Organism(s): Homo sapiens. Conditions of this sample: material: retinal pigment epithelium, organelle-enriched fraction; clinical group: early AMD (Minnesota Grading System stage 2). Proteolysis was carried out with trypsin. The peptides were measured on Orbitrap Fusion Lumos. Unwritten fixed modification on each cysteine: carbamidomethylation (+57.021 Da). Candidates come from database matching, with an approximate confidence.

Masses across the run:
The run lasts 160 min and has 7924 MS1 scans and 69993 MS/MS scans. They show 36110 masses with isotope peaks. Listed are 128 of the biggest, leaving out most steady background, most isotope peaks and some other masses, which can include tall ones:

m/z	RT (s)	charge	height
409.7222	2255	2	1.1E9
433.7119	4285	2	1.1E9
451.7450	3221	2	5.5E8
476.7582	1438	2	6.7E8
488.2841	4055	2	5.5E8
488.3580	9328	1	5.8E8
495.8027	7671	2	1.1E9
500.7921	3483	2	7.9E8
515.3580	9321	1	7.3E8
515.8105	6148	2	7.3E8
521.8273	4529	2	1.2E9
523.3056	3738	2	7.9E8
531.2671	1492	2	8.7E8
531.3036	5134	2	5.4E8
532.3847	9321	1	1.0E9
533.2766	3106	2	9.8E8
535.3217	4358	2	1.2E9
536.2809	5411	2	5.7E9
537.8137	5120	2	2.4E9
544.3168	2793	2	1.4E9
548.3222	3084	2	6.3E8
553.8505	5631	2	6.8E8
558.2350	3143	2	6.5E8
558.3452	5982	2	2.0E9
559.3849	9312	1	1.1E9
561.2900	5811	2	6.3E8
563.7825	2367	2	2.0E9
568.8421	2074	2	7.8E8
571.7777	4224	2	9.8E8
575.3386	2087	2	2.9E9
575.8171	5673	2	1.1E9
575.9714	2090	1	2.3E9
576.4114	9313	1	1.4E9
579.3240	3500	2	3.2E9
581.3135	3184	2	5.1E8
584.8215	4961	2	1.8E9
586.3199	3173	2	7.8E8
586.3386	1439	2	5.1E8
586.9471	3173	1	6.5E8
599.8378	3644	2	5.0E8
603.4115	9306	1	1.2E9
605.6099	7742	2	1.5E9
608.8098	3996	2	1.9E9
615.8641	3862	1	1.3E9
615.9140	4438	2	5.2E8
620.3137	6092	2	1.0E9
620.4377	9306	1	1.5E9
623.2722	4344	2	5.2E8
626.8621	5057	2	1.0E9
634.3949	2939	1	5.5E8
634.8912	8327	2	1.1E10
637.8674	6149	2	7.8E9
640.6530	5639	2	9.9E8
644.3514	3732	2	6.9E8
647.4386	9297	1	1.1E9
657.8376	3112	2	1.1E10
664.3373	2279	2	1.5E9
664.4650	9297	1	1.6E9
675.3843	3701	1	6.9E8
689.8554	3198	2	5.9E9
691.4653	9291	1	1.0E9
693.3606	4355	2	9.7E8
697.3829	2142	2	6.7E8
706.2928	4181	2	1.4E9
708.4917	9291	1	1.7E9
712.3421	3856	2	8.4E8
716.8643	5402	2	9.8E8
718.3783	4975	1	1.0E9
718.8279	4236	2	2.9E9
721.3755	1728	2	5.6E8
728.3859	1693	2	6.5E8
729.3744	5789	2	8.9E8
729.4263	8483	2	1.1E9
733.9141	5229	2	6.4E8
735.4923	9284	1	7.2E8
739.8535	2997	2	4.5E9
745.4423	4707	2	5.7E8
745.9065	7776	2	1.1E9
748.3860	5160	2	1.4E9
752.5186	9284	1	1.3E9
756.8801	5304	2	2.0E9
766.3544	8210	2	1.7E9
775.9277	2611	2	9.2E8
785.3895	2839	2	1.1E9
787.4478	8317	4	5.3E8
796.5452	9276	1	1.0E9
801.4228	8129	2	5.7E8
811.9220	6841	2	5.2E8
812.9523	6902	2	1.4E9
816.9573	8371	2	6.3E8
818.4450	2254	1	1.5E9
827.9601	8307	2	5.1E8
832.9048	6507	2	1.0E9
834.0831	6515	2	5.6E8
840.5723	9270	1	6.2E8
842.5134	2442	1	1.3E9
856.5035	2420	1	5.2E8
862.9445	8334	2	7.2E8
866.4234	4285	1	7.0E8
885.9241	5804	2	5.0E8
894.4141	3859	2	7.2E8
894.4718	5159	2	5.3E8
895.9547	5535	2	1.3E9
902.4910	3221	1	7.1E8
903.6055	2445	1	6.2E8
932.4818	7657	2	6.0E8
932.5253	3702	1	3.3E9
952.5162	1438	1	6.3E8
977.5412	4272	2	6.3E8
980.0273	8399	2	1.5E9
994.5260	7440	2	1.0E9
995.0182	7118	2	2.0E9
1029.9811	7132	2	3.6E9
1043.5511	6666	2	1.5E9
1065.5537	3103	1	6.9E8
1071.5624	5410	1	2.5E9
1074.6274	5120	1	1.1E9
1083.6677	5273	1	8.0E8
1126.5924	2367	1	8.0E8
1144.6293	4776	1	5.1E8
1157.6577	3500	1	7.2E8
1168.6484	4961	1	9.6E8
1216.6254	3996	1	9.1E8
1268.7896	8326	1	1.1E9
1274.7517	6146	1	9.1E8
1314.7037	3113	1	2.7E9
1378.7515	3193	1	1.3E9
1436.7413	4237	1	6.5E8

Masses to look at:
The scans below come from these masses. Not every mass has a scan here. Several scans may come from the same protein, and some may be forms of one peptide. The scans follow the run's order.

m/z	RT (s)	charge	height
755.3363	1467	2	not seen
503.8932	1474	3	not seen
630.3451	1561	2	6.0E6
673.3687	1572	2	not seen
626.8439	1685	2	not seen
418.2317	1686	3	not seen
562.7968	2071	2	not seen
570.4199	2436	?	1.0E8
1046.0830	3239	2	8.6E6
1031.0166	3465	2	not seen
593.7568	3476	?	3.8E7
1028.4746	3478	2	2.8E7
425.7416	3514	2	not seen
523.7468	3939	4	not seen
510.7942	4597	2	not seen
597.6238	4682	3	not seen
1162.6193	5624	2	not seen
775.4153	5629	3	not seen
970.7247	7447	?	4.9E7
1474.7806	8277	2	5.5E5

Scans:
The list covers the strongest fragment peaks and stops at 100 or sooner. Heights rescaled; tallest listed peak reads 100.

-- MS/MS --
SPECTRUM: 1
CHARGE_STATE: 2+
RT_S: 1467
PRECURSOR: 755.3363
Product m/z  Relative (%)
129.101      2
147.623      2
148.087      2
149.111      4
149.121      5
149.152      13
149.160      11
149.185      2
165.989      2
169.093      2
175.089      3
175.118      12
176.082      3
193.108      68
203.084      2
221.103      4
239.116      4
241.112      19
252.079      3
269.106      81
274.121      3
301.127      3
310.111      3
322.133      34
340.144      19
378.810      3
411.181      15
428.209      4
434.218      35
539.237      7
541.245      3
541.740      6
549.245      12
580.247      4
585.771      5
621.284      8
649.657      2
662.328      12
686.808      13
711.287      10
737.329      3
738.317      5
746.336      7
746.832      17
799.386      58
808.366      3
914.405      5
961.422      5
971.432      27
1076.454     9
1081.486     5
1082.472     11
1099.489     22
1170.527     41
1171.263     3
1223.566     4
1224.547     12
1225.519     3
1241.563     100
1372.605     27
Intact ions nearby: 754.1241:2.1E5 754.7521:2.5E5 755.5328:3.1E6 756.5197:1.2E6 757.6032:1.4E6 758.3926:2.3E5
Ranking:
  HMAAQGDHLDCVR [0.99]
Annotated peaks:
internal MA-CO	175.089
y1	175.118
internal MA	203.084
a2	241.112
b2	269.106
internal MAA	274.121
internal GDH	310.111
b3-H2O	322.133
b3	340.144
b4	411.181
y3	434.218
b5	539.237
y9-H2O^2	541.245
y9-NH3^2	541.740
y4	549.245
y10^2	585.771
y11^2	621.284
y5	662.328
y12^2	686.808
b7	711.287
precursor-H2O^2	746.336
precursor-NH3^2	746.832
y6	799.386
y7	914.405
b9	961.422
y8	971.432
b10	1076.454
y9-H2O	1081.486
y9-NH3	1082.472
y9	1099.489
y10	1170.527
y11-H2O	1223.566
y11-NH3	1224.547
y11	1241.563
y12	1372.605

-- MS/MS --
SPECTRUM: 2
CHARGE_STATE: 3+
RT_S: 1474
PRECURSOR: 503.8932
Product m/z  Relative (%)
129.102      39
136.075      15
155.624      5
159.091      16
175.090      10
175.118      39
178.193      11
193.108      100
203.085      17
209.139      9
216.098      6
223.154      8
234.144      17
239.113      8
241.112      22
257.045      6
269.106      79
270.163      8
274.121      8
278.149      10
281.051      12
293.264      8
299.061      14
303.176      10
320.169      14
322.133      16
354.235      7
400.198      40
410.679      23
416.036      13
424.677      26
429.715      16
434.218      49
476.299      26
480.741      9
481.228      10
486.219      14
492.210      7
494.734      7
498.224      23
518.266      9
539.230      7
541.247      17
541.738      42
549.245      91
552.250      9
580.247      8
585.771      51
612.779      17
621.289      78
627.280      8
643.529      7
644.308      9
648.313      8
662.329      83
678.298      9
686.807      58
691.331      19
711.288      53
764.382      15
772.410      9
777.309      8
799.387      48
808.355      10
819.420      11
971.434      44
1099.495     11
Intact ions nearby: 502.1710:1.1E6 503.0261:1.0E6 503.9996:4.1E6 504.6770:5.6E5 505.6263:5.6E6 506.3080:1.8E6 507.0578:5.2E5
Same neutral mass as scan 1, in a different charge state and at about the same time. Shared peaks include that scan's y4, y5, y6, y8, y9, y10^2, y11^2 and y12^2.
Ranking:
  HMAAQGDHLDCVR [0.99]
Annotated peaks:
internal MA-CO	175.090
y1	175.118
internal MA	203.085
a2	241.112
b2	269.106
internal MAA	274.121
b3-H2O	322.133
y6^2	400.198
b8^2	424.677
y3	434.218
y8^2	486.219
precursor-NH3^3	498.224
y9-H2O^2	541.247
y9-NH3^2	541.738
y4	549.245
y10^2	585.771
y11-NH3^2	612.779
y11^2	621.289
y5	662.329
y12-NH3^2	678.298
y12^2	686.807
b7	711.288
y6	799.387
y8	971.434
y9	1099.495

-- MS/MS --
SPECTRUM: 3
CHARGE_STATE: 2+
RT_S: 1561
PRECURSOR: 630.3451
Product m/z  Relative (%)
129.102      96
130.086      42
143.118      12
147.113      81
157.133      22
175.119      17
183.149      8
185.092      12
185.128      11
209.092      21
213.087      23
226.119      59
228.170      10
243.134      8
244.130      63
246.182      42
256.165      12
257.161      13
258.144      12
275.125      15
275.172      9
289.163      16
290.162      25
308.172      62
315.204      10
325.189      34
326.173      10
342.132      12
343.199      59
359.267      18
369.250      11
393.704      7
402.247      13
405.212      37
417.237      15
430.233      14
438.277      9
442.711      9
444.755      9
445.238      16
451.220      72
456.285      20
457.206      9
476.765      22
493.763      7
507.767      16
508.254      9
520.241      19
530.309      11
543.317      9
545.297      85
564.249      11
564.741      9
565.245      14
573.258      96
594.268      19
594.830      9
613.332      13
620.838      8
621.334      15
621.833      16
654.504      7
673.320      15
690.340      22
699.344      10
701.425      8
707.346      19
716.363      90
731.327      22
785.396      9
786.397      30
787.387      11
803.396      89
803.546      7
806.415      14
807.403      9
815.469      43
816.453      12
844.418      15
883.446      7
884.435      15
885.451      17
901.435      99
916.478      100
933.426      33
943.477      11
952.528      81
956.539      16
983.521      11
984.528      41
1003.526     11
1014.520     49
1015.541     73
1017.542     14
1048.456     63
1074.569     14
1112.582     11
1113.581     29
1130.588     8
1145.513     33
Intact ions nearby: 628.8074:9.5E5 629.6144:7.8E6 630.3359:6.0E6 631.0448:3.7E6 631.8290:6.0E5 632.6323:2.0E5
Ranking:
  AVHHNNLDIVK [0.99]
Annotated peaks:
y1-H2O	129.102
y1-NH3	130.086
a2	143.118
y1	147.113
y2-H2O	228.170
y2	246.182
b3-H2O	290.162
b3	308.172
y3	359.267
b7^2	393.704
a4	417.237
b8-NH3^2	442.711
b4	445.238
b8^2	451.220
y4-H2O	456.285
internal NNLD	457.206
y8^2	476.765
b9^2	507.767
y9^2	545.297
y10^2	594.830
precursor-H2O^2	621.334
precursor-NH3^2	621.833
b6	673.320
y6	701.425
b7	786.397
y7	815.469
b8	901.435
y8	952.528
b9	1014.520
b10	1113.581

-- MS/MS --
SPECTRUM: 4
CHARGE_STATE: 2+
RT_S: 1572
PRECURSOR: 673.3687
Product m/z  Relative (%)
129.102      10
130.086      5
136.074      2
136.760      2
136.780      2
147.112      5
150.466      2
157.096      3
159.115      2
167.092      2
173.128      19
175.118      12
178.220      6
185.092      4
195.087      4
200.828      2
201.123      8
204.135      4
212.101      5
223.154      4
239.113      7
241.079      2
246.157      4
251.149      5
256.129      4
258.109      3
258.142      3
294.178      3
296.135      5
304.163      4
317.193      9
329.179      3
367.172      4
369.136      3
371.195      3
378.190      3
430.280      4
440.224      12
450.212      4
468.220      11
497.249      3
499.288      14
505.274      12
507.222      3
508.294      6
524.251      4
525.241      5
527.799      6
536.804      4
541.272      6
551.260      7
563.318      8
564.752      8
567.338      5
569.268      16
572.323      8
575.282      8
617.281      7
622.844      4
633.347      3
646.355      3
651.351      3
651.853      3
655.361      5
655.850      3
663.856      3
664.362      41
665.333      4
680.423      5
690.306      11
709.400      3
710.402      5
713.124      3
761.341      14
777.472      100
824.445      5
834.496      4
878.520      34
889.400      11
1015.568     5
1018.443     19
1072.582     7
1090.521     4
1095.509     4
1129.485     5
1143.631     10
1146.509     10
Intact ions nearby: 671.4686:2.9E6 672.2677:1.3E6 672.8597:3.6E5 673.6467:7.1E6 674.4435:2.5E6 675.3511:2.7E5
Ranking:
  TTAGHTPLHIAAR [0.99]
Annotated peaks:
internal GH-CO	167.092
y1	175.118
b2-H2O	185.092
internal GH	195.087
internal LH-CO	223.154
internal HT	239.113
y2	246.157
internal LH	251.149
b3-H2O	256.129
internal GHT	296.135
y3	317.193
internal TAGH	367.172
y4	430.280
a5	440.224
b5-H2O	450.212
b5	468.220
y9-H2O^2	499.288
y9^2	508.294
y10-H2O^2	527.799
y10^2	536.804
a6	541.272
b6-H2O	551.260
y11-H2O^2	563.318
y5	567.338
b6	569.268
y11^2	572.323
y12^2	622.844
precursor-H2O^2	664.362
y6	680.423
y7	777.472
y8	878.520
y9	1015.568
y11	1143.631

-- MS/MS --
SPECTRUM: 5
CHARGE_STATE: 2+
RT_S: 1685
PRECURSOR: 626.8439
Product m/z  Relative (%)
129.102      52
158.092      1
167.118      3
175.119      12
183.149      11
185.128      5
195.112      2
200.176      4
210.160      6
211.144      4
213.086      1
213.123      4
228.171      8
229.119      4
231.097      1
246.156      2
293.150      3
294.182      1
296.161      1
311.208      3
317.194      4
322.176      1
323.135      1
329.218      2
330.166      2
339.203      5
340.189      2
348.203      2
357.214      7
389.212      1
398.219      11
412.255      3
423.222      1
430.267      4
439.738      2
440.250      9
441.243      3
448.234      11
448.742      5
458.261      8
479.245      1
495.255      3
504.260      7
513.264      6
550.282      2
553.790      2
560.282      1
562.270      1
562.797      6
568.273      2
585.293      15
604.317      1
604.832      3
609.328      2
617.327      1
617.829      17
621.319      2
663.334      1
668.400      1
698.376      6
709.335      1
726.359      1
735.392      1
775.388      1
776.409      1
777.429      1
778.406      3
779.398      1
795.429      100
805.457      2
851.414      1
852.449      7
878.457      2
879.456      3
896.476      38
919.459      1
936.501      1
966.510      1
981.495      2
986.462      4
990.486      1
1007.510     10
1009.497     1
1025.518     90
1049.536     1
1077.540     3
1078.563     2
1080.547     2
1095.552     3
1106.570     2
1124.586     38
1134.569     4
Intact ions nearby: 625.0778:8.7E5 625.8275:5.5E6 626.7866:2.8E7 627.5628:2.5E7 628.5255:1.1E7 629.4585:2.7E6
Ranking:
  KVETPLHMAAR [0.99]
Annotated peaks:
y1-NH3	158.092
y1	175.119
a2	200.176
b2-H2O	210.160
b2-NH3	211.144
internal ET-H2O	213.086
b2	228.171
internal VE	229.119
internal ET	231.097
y2	246.156
y5^2	293.150
y3	317.194
a3	329.218
internal VET	330.166
b3-H2O	339.203
b3-NH3	340.189
internal PLH	348.203
b3	357.214
y7^2	398.219
a4	430.267
y8-H2O^2	439.738
b4-H2O	440.250
y4	448.234
y8^2	448.742
b4	458.261
internal PLHM	479.245
y9-H2O^2	504.260
y9^2	513.264
internal PLHMA	550.282
y10-H2O^2	553.790
y10^2	562.797
y5	585.293
internal PLHMAA	621.319
b6	668.400
y6	698.376
y7-NH3	778.406
y7	795.429
b7	805.457
y8-NH3	879.456
y8	896.476
b8	936.501
y9-H2O	1007.510
y9	1025.518
b10	1078.563
y10-H2O	1106.570
y10	1124.586

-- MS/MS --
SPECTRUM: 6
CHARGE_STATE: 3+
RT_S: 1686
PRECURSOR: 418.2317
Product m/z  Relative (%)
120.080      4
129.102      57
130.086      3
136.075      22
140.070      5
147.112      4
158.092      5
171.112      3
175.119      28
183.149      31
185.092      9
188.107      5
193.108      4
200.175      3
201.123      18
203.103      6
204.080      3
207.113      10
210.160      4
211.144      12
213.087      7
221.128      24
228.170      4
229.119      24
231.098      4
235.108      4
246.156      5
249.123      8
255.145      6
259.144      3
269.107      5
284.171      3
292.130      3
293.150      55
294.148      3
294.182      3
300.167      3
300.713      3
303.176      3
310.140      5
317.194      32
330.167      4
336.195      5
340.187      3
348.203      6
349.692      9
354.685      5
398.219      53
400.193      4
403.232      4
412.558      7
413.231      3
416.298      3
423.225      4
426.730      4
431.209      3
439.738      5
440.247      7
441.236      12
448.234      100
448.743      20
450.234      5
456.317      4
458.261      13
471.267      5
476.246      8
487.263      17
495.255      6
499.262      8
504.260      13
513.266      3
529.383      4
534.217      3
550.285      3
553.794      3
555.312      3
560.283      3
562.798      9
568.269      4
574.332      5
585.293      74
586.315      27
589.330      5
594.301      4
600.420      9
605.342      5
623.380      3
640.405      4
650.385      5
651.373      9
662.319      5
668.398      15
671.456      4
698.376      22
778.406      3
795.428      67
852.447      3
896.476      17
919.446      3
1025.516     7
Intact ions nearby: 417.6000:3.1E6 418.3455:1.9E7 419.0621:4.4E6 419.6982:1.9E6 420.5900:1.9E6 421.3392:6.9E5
Same neutral mass as scan 5, at another charge and at about the same time. Recurring here: scan 5's y6, y7, y7^2, y8, y8^2, y9, y9^2 and y10^2.
Ranking:
  KVETPLHMAAR [0.99]
Annotated peaks:
y1-NH3	158.092
y1	175.119
a2	200.175
internal VE-CO	201.123
internal ET-CO	203.103
b2-H2O	210.160
b2-NH3	211.144
internal ET-H2O	213.087
b2	228.170
internal VE	229.119
internal ET	231.098
y2	246.156
internal HM	269.107
y5^2	293.150
y3-NH3	300.167
y3	317.194
internal VET	330.167
b3-NH3	340.187
internal PLH	348.203
y6^2	349.692
y7^2	398.219
b7^2	403.232
precursor-NH3^3	412.558
y4-NH3	431.209
y8-H2O^2	439.738
b4-H2O	440.247
b4-NH3	441.236
y4	448.234
y8^2	448.743
b4	458.261
y9-H2O^2	504.260
y9^2	513.266
y10-H2O^2	553.794
b5	555.312
y10^2	562.798
y5-NH3	568.269
y5	585.293
a6	640.405
b6-H2O	650.385
b6-NH3	651.373
b6	668.398
y6	698.376
y7-NH3	778.406
y7	795.428
y8	896.476
y9	1025.516

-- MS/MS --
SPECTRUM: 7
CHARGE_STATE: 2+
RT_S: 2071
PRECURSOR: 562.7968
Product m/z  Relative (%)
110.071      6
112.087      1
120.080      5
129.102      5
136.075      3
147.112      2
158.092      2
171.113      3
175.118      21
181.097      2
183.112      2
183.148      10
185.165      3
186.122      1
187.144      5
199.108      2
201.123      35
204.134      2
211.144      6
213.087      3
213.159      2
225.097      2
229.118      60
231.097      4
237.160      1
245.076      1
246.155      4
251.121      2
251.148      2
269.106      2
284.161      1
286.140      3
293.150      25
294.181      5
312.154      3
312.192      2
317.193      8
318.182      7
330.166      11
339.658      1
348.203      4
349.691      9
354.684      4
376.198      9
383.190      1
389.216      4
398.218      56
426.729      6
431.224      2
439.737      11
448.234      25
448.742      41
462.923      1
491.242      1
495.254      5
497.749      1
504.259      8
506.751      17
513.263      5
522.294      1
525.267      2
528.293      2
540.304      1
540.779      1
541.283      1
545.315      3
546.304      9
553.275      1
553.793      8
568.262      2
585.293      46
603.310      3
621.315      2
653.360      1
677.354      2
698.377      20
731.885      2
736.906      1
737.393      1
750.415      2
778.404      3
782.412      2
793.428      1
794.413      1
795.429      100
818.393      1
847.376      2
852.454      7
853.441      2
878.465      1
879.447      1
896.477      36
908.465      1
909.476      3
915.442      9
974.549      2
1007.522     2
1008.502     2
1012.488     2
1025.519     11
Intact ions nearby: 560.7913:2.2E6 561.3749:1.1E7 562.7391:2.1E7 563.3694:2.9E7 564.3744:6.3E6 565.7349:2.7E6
Compared with scan 5, the neutral mass is about 128.09 Da lighter. The peaks in common include scan 5's y5^2, y6, y7, y7^2, y8, y8^2, y9 and y9^2. Shifted by that mass: that scan's b3 to 229.118 (b2 here), b4 to 330.166 (b3 here), b6 to 540.304 (b5 here).
Ranking:
  VETPLHMAAR [0.99]
Annotated peaks:
imm H	110.071
imm R-NH3	112.087
y1-NH3	158.092
internal TP-CO	171.113
y1	175.118
internal TP-H2O	181.097
internal PL-CO	183.148
internal TP	199.108
a2	201.123
internal PL	211.144
internal ET-H2O	213.087
b2	229.118
internal ET	231.097
y2	246.155
internal LH	251.148
internal HM	269.106
y5^2	293.150
internal TPL-H2O	294.181
b3-H2O	312.154
internal TPL	312.192
y3	317.193
b3	330.166
internal PLH	348.203
y6^2	349.691
y7^2	398.218
y8-H2O^2	439.737
y4	448.234
y8^2	448.742
y9-H2O^2	504.259
y9^2	513.263
b5-H2O	522.294
b5	540.304
precursor-H2O^2	553.793
y5-NH3	568.262
y5	585.293
internal PLHMAA	621.315
y6	698.377
y7-NH3	778.404
y7	795.429
y8-H2O	878.465
b8	879.447
y8	896.477
y9	1025.519

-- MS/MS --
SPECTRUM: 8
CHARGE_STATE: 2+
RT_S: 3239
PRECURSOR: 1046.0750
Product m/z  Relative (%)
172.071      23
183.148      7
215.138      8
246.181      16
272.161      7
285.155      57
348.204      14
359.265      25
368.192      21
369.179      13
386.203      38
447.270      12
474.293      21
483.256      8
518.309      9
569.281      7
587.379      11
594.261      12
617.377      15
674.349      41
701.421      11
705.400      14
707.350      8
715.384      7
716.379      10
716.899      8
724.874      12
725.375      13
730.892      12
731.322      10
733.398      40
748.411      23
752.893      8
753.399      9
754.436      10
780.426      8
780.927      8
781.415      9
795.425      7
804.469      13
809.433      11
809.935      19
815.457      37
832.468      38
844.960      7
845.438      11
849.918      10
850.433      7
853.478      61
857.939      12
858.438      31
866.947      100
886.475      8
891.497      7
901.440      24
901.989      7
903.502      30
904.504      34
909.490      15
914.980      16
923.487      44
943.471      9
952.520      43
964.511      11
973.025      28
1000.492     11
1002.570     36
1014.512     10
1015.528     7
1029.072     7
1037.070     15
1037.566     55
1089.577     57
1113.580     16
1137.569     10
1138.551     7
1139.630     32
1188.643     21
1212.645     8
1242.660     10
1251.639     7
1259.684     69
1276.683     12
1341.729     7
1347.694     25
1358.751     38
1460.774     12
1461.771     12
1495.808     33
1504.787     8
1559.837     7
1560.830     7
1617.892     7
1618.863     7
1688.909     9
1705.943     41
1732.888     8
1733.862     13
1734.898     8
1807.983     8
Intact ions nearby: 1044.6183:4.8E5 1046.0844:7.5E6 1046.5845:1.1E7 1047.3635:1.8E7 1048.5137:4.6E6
Compared with scan 3, this peptide measures about 831.46 Da heavier. Recurring here: that scan's y2, y3, y6, y7 and y8. Moved by the same mass, divided by the ion's charge: scan 3's b3 to 1139.630 (b11 here), b4 to 1276.683 (b12 here), b6 to 1504.787 (b14 here), b7^2 to 809.433 (b15^2 here), b8 to 1732.888 (b16 here).
Ranking:
  NGLTPLHVAVHHNNLDIVK [0.99]
Annotated peaks:
b2	172.071
internal LT	215.138
y2	246.181
internal GLT	272.161
b3	285.155
internal PLH	348.204
y3	359.265
b4-H2O	368.192
b4-NH3	369.179
b4	386.203
internal PLHV	447.270
y4	474.293
b5	483.256
internal PLHVA	518.309
y5	587.379
internal PLHVAV	617.377
y6	701.421
a7	705.400
b7-H2O	715.384
b7-NH3	716.379
b7	733.398
y13^2	748.411
b14^2	752.893
b14^2 M+1	753.399
a8	804.469
b15^2	809.433
b15^2 M+1	809.935
y7	815.457
b8	832.468
y15-NH3^2	844.960
y15^2	853.478
b16-H2O^2	857.939
b16-NH3^2	858.438
b16^2	866.947
b9-NH3	886.475
b9	903.502
b9 M+1	904.504
b17-NH3^2	914.980
b17^2	923.487
y8	952.520
b18-NH3^2	964.511
b18^2	973.025
b10	1002.570
precursor-H2O^2	1037.070
precursor-NH3^2	1037.566
y9	1089.577
b11	1139.630
y10	1188.643
y11-NH3	1242.660
y11	1259.684
b12	1276.683
y12-NH3	1341.729
y12	1358.751
y13	1495.808
b14	1504.787
y15-NH3	1688.909
y15	1705.943
b16	1732.888

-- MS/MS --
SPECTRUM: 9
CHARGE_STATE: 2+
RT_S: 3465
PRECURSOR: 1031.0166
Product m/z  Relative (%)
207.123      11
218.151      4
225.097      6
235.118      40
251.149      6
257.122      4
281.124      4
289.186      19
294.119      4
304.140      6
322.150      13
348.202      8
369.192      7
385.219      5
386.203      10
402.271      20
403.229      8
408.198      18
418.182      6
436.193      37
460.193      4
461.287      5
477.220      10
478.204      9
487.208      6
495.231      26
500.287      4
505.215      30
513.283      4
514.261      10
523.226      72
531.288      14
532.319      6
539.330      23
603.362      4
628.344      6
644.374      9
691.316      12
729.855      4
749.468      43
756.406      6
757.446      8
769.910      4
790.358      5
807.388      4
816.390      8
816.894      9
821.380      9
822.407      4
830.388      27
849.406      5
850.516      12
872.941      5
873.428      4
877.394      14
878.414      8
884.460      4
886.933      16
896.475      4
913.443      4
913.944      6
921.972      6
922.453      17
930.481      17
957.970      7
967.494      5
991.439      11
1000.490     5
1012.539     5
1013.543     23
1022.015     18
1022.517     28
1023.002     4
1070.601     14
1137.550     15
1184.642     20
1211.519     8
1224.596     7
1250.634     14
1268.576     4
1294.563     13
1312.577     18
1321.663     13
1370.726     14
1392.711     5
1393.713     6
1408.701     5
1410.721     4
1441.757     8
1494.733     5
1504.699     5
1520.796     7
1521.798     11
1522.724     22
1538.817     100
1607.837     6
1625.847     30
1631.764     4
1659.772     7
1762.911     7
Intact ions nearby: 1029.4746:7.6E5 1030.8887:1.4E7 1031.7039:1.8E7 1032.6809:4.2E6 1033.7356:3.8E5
Ranking:
  GGSPHSPAWNGYTPLHIAAK [0.99]
Annotated peaks:
internal PH-CO	207.123
y2	218.151
internal HS	225.097
internal PH	235.118
internal LH	251.149
b4-H2O	281.124
y3	289.186
internal SPH-H2O	304.140
internal SPH	322.150
internal PLH	348.202
y4	402.271
a5	408.198
b5-H2O	418.182
b5	436.193
internal PLHI	461.287
a6	495.231
b6-H2O	505.215
b6	523.226
y5	539.330
internal PLHIAA	603.362
b8	691.316
y7	749.468
y14^2	769.910
b16-H2O^2	821.380
b16^2	830.388
a9	849.406
y8	850.516
y16-H2O^2	872.941
b9	877.394
b17-NH3^2	878.414
b17^2	886.933
b18-H2O^2	913.443
b18-NH3^2	913.944
y17-NH3^2	921.972
b18^2	922.453
y17^2	930.481
b19^2	957.970
b10	991.439
precursor-H2O^2	1022.015
precursor-NH3^2	1022.517
y10	1070.601
y11	1184.642
b12	1211.519
b13-H2O	1294.563
b13	1312.577
y12	1370.726
y13	1441.757
b15-H2O	1504.699
y14-H2O	1520.796
y14-NH3	1521.798
b15	1522.724
y14	1538.817
y15-H2O	1607.837
y15	1625.847
a16	1631.764
b16	1659.772
y16	1762.911

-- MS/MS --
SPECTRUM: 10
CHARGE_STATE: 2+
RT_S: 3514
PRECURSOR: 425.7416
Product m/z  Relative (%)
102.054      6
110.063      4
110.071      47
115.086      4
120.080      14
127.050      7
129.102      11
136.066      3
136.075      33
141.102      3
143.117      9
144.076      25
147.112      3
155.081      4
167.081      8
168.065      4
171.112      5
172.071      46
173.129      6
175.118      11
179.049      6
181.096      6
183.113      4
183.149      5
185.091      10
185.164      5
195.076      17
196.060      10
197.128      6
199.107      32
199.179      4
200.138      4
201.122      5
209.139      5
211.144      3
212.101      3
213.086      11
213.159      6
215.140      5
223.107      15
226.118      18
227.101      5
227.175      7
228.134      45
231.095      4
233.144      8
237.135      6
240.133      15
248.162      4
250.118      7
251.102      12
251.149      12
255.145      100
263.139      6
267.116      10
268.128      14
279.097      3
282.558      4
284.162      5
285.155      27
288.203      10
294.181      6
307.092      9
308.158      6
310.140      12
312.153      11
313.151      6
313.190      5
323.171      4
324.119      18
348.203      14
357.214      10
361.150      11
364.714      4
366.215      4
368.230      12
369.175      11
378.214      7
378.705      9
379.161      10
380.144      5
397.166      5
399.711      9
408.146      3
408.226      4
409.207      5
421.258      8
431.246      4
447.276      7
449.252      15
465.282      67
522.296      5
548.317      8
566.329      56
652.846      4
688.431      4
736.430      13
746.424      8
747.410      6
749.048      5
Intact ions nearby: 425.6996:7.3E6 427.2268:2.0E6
Compared with scan 8, this peptide measures about 1240.67 Da lighter. Shared peaks include scan 8's b2 and b3. Moved by the same mass, divided by the ion's charge: scan 8's y13 to 255.145 (y2 here), y15 to 465.282 (y4 here), y15^2 to 233.144 (y4^2 here).
Ranking:
  NGLTPLHV [0.85]
  NGITPLHV [0.15]
Annotated peaks, assuming the first:
imm H	110.071
a2	144.076
b2	172.071
y4^2	233.144
y2-H2O	237.135
y2	255.145
b3-NH3	268.128
b3	285.155
internal PLH	348.203
y3	368.230
b4-NH3	369.175
internal TPLH	449.252
y4	465.282
y5-H2O	548.317
y5	566.329
y7	736.430

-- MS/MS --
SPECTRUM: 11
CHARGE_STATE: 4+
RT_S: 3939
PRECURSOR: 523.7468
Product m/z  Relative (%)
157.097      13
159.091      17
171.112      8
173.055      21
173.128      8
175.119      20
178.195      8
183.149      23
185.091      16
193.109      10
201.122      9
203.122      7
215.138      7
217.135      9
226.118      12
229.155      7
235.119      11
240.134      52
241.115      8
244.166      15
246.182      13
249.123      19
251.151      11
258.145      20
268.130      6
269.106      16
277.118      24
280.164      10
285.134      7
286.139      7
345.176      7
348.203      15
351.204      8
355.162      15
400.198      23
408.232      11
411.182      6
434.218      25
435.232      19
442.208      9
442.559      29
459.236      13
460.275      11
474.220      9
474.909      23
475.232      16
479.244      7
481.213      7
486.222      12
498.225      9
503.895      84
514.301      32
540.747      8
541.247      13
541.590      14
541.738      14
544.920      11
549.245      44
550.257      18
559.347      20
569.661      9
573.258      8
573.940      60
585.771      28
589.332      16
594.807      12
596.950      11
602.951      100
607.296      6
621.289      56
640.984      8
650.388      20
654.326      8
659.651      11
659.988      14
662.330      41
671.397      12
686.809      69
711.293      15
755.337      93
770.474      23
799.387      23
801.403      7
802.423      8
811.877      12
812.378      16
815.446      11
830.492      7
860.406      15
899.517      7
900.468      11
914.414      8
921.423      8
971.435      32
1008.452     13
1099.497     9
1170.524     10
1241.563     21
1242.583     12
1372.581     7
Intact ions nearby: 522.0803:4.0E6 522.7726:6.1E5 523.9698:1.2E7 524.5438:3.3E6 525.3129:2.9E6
Compared with scan 1, the neutral mass is about 582.30 Da heavier. Recurring here: scan 1's y7, y8, y9, y10, y10^2, y11, y11^2 and y12^2.
Ranking:
  N(deam)GLSPIHMAAQGDHLDCVR [0.95]
Annotated peaks:
internal SP-CO	157.097
internal GL	171.112
b2	173.055
internal LS-CO	173.128
y1	175.119
internal SP	185.091
internal LS	201.122
internal IH	251.151
a3	258.145
b3-H2O	268.130
internal HM	269.106
b3	286.139
internal PIH	348.203
b4-H2O	355.162
y6^2	400.198
internal HMAA	411.182
y3	434.218
internal SPIH	435.232
internal PIHM	479.244
y8^2	486.222
y13^3	503.895
y9-H2O^2	541.247
y14^3	541.590
y9-NH3^2	541.738
y4	549.245
y15^3	573.940
y10^2	585.771
y16^3	602.951
y11^2	621.289
y18^3	659.651
y18^3 M+1	659.988
y5	662.330
y12^2	686.809
y13^2	755.337
y6	799.387
y14^2	811.877
y14^2 M+1	812.378
y15^2	860.406
y7	914.414
y8	971.435
y9	1099.497
y10	1170.524
y11	1241.563

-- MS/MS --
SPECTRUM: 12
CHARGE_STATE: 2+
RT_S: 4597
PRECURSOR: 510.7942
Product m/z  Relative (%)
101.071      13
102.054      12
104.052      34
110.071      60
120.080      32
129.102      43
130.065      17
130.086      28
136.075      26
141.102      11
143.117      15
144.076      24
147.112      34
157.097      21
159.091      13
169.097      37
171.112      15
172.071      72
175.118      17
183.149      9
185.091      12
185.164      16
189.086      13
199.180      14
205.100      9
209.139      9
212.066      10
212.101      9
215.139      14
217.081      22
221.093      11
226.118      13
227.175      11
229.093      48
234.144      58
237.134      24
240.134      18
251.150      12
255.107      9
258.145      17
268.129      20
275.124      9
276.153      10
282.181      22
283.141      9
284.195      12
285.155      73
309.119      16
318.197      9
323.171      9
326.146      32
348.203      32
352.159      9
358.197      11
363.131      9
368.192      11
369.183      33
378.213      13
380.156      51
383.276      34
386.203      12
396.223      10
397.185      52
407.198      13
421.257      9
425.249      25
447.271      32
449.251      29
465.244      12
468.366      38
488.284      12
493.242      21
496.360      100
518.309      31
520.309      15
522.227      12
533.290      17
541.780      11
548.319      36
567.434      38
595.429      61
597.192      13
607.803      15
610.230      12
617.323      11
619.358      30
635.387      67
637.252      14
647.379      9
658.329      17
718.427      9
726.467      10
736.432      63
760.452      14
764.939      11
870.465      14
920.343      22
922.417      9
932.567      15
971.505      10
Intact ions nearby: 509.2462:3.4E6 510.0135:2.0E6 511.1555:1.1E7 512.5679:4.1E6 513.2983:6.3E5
Compared with scan 10, the neutral mass is about 170.11 Da heavier. The peaks in common include that scan's b2 and b3. Shifted by that mass, divided by the ion's charge: that scan's y2 to 425.249 (y4 here), y4 to 635.387 (y6 here), y4^2 to 318.197 (y6^2 here), y5 to 736.432 (y7 here).
Ranking:
  NGLTPLHVAV [0.55]
Annotated peaks:
imm H	110.071
a2	144.076
y2-H2O	171.112
b2	172.071
b3-NH3	268.129
b3	285.155
y6^2	318.197
internal PLH	348.203
b7-H2O^2	358.197
b4-H2O	368.192
b4	386.203
internal LHVA	421.257
y4	425.249
internal PLHV	447.271
internal TPLH	449.251
b5-H2O	465.244
internal PLHVA	518.309
y6	635.387
y7-H2O	718.427
y7	736.432

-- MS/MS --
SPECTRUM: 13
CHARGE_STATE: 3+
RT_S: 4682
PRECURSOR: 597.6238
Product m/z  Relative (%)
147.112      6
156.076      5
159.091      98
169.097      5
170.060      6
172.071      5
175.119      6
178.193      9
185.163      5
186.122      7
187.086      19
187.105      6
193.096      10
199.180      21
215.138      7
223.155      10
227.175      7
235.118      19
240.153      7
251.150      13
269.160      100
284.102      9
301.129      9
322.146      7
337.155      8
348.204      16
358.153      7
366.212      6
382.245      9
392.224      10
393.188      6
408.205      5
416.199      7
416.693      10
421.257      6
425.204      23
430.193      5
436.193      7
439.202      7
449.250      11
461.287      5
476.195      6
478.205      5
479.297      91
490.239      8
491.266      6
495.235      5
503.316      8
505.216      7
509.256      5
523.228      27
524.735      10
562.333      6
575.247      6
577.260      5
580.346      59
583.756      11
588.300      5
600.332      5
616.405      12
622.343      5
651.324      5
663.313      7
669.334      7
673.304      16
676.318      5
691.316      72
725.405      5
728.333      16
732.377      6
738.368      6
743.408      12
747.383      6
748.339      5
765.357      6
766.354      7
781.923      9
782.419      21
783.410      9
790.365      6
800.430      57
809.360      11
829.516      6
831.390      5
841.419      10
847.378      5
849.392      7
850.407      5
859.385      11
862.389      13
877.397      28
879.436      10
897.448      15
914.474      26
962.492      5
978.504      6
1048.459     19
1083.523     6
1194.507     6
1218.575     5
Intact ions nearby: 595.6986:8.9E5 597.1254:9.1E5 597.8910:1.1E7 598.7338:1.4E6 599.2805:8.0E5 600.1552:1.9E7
Compared with scan 9, this peptide measures about 270.17 Da lighter. The peaks in common include that scan's b5, b6, b8 and b9. Shifted by that mass: scan 9's y5 to 269.160 (y2 here), y7 to 479.297 (y4 here), y8 to 580.346 (y5 here), y10 to 800.430 (y7 here), y11 to 914.474 (y8 here).
Ranking:
  GGSPHSPAWNGYTPLHI [0.99]
Annotated peaks:
imm W	159.091
internal PA	169.097
internal NG	172.071
internal PH	235.118
y4^2	240.153
y2-H2O	251.150
y2	269.160
internal WN	301.129
b8-H2O^2	337.155
internal PLH	348.204
internal WNG	358.153
y3	382.245
internal HSPA	393.188
b9-H2O^2	430.193
b5	436.193
b9^2	439.202
internal TPLH	449.250
y4-H2O	461.287
y4	479.297
internal PHSPA	490.239
b6-H2O	505.216
b6	523.228
b11^2	524.735
y5-H2O	562.333
y5	580.346
y12-H2O^2	669.334
b8-H2O	673.304
internal PHSPAW	676.318
b8	691.316
y6-H2O	725.405
y6	743.408
y7-H2O	782.419
y7	800.430
b9-H2O	859.385
b9	877.397
y8-NH3	897.448
y8	914.474
b11	1048.459
y9-NH3	1083.523
b12-NH3	1194.507

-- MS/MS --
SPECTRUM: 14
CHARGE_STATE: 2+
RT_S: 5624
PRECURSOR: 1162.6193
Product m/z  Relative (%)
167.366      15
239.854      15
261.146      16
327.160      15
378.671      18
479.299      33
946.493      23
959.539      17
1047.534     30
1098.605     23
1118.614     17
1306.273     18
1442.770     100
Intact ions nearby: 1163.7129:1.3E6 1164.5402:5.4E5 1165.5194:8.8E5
Ranking:
  LLLENNANPNLATTAGHTPLHI [0.60]
Annotated peaks:
y4	479.299
y9	946.493
y11	1118.614
y14	1442.770

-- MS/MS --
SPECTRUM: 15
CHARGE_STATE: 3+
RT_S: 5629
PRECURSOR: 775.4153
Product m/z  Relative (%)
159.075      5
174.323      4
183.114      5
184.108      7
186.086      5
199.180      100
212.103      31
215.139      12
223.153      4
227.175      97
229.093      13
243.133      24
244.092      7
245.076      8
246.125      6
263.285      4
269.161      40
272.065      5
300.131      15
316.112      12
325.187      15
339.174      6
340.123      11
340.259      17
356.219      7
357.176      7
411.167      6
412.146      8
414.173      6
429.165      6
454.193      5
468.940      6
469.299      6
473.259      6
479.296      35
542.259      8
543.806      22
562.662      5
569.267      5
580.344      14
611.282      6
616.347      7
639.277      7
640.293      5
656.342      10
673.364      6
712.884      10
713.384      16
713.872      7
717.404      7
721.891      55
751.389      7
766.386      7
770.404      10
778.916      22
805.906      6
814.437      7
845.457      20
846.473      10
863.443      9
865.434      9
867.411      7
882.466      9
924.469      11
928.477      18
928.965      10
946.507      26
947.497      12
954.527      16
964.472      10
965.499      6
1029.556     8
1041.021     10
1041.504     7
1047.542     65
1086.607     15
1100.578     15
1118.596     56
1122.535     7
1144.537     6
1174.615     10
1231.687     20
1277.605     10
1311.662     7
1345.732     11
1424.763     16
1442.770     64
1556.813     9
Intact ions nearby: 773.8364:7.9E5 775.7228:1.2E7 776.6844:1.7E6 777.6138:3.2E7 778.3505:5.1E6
Ranking:
  LLLENNANPNLATTAGHTPLHI [0.99]
Annotated peaks:
internal NP-CO	184.108
internal NA	186.086
a2	199.180
internal NP	212.103
internal LE-CO	215.139
b2	227.175
internal NN	229.093
internal LE	243.133
internal EN	244.092
y2	269.161
internal NNA	300.131
internal PNL	325.187
b3	340.259
internal LLE	356.219
internal LEN	357.176
internal NNAN	414.173
b4	469.299
y4	479.296
y5	580.344
y12^2	616.347
y13^2	673.364
y14-H2O^2	712.884
y14-NH3^2	713.384
y6	717.404
y14^2	721.891
b7-NH3	751.389
y15-NH3^2	770.404
y15^2	778.916
y16-NH3^2	805.906
y16^2	814.437
y8	845.457
b8-NH3	865.434
b8	882.466
y18^2	928.477
y9	946.507
y10-H2O	1029.556
y20-NH3^2	1041.021
y11-H2O	1100.578
y11	1118.596
y12	1231.687
y13	1345.732
y14-H2O	1424.763
y14	1442.770
y15	1556.813

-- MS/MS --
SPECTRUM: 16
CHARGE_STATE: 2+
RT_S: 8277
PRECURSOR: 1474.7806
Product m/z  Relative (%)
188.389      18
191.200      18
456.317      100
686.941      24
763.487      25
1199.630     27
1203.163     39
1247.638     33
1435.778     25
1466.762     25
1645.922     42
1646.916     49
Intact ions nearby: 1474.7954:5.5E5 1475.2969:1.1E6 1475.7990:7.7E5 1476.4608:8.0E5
Ranking:
  TGASIDAVTESGLTPLHVASFMGHLPIVK [0.60]
Annotated peaks:
y4	456.317
y7	763.487
y13	1435.778
y15	1645.922
y15 M+1	1646.916

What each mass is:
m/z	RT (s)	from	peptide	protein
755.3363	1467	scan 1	HMAAQGDHLDCVR	ANK1
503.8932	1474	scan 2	HMAAQGDHLDCVR	ANK1
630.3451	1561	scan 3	AVHHNNLDIVK	ANK1
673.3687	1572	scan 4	TTAGHTPLHIAAR	ANK1
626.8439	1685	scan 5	KVETPLHMAAR	ANK1
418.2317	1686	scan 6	KVETPLHMAAR	ANK1
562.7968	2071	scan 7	VETPLHMAAR	ANK1
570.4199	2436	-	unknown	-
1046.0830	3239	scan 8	NGLTPLHVAVHHNNLDIVK	ANK1
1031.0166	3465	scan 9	GGSPHSPAWNGYTPLHIAAK	ANK1
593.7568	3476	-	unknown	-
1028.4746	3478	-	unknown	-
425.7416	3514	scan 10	NGLTPLHV	ANK1 (or a close relative)
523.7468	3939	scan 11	N(deam)GLSPIHMAAQGDHLDCVR	ANK1
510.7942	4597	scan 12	NGLTPLHVAV (uncertain)	ANK1, if the peptide is right
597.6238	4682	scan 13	GGSPHSPAWNGYTPLHI	ANK1
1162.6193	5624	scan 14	LLLENNANPNLATTAGHTPLHI (uncertain)	ANK1, if the peptide is right
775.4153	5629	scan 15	LLLENNANPNLATTAGHTPLHI	ANK1
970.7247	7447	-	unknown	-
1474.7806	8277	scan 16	TGASIDAVTESGLTPLHVASFMGHLPIVK (uncertain)	ANK1, if the peptide is right

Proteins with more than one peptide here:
- Scans 1, 2, 3, 4, 5, 6, 7, 8, 9, 10, 11, 13 and 15: 11 peptides of Ankyrin-1 (ANK1, P16157). These scans cover residues 304-322, 436-446, 488-512, 568-586 and 592-611 of its 1881 residues. 1 of the peptides could also come from a close relative. Scans 12, 14 and 16 may belong here too.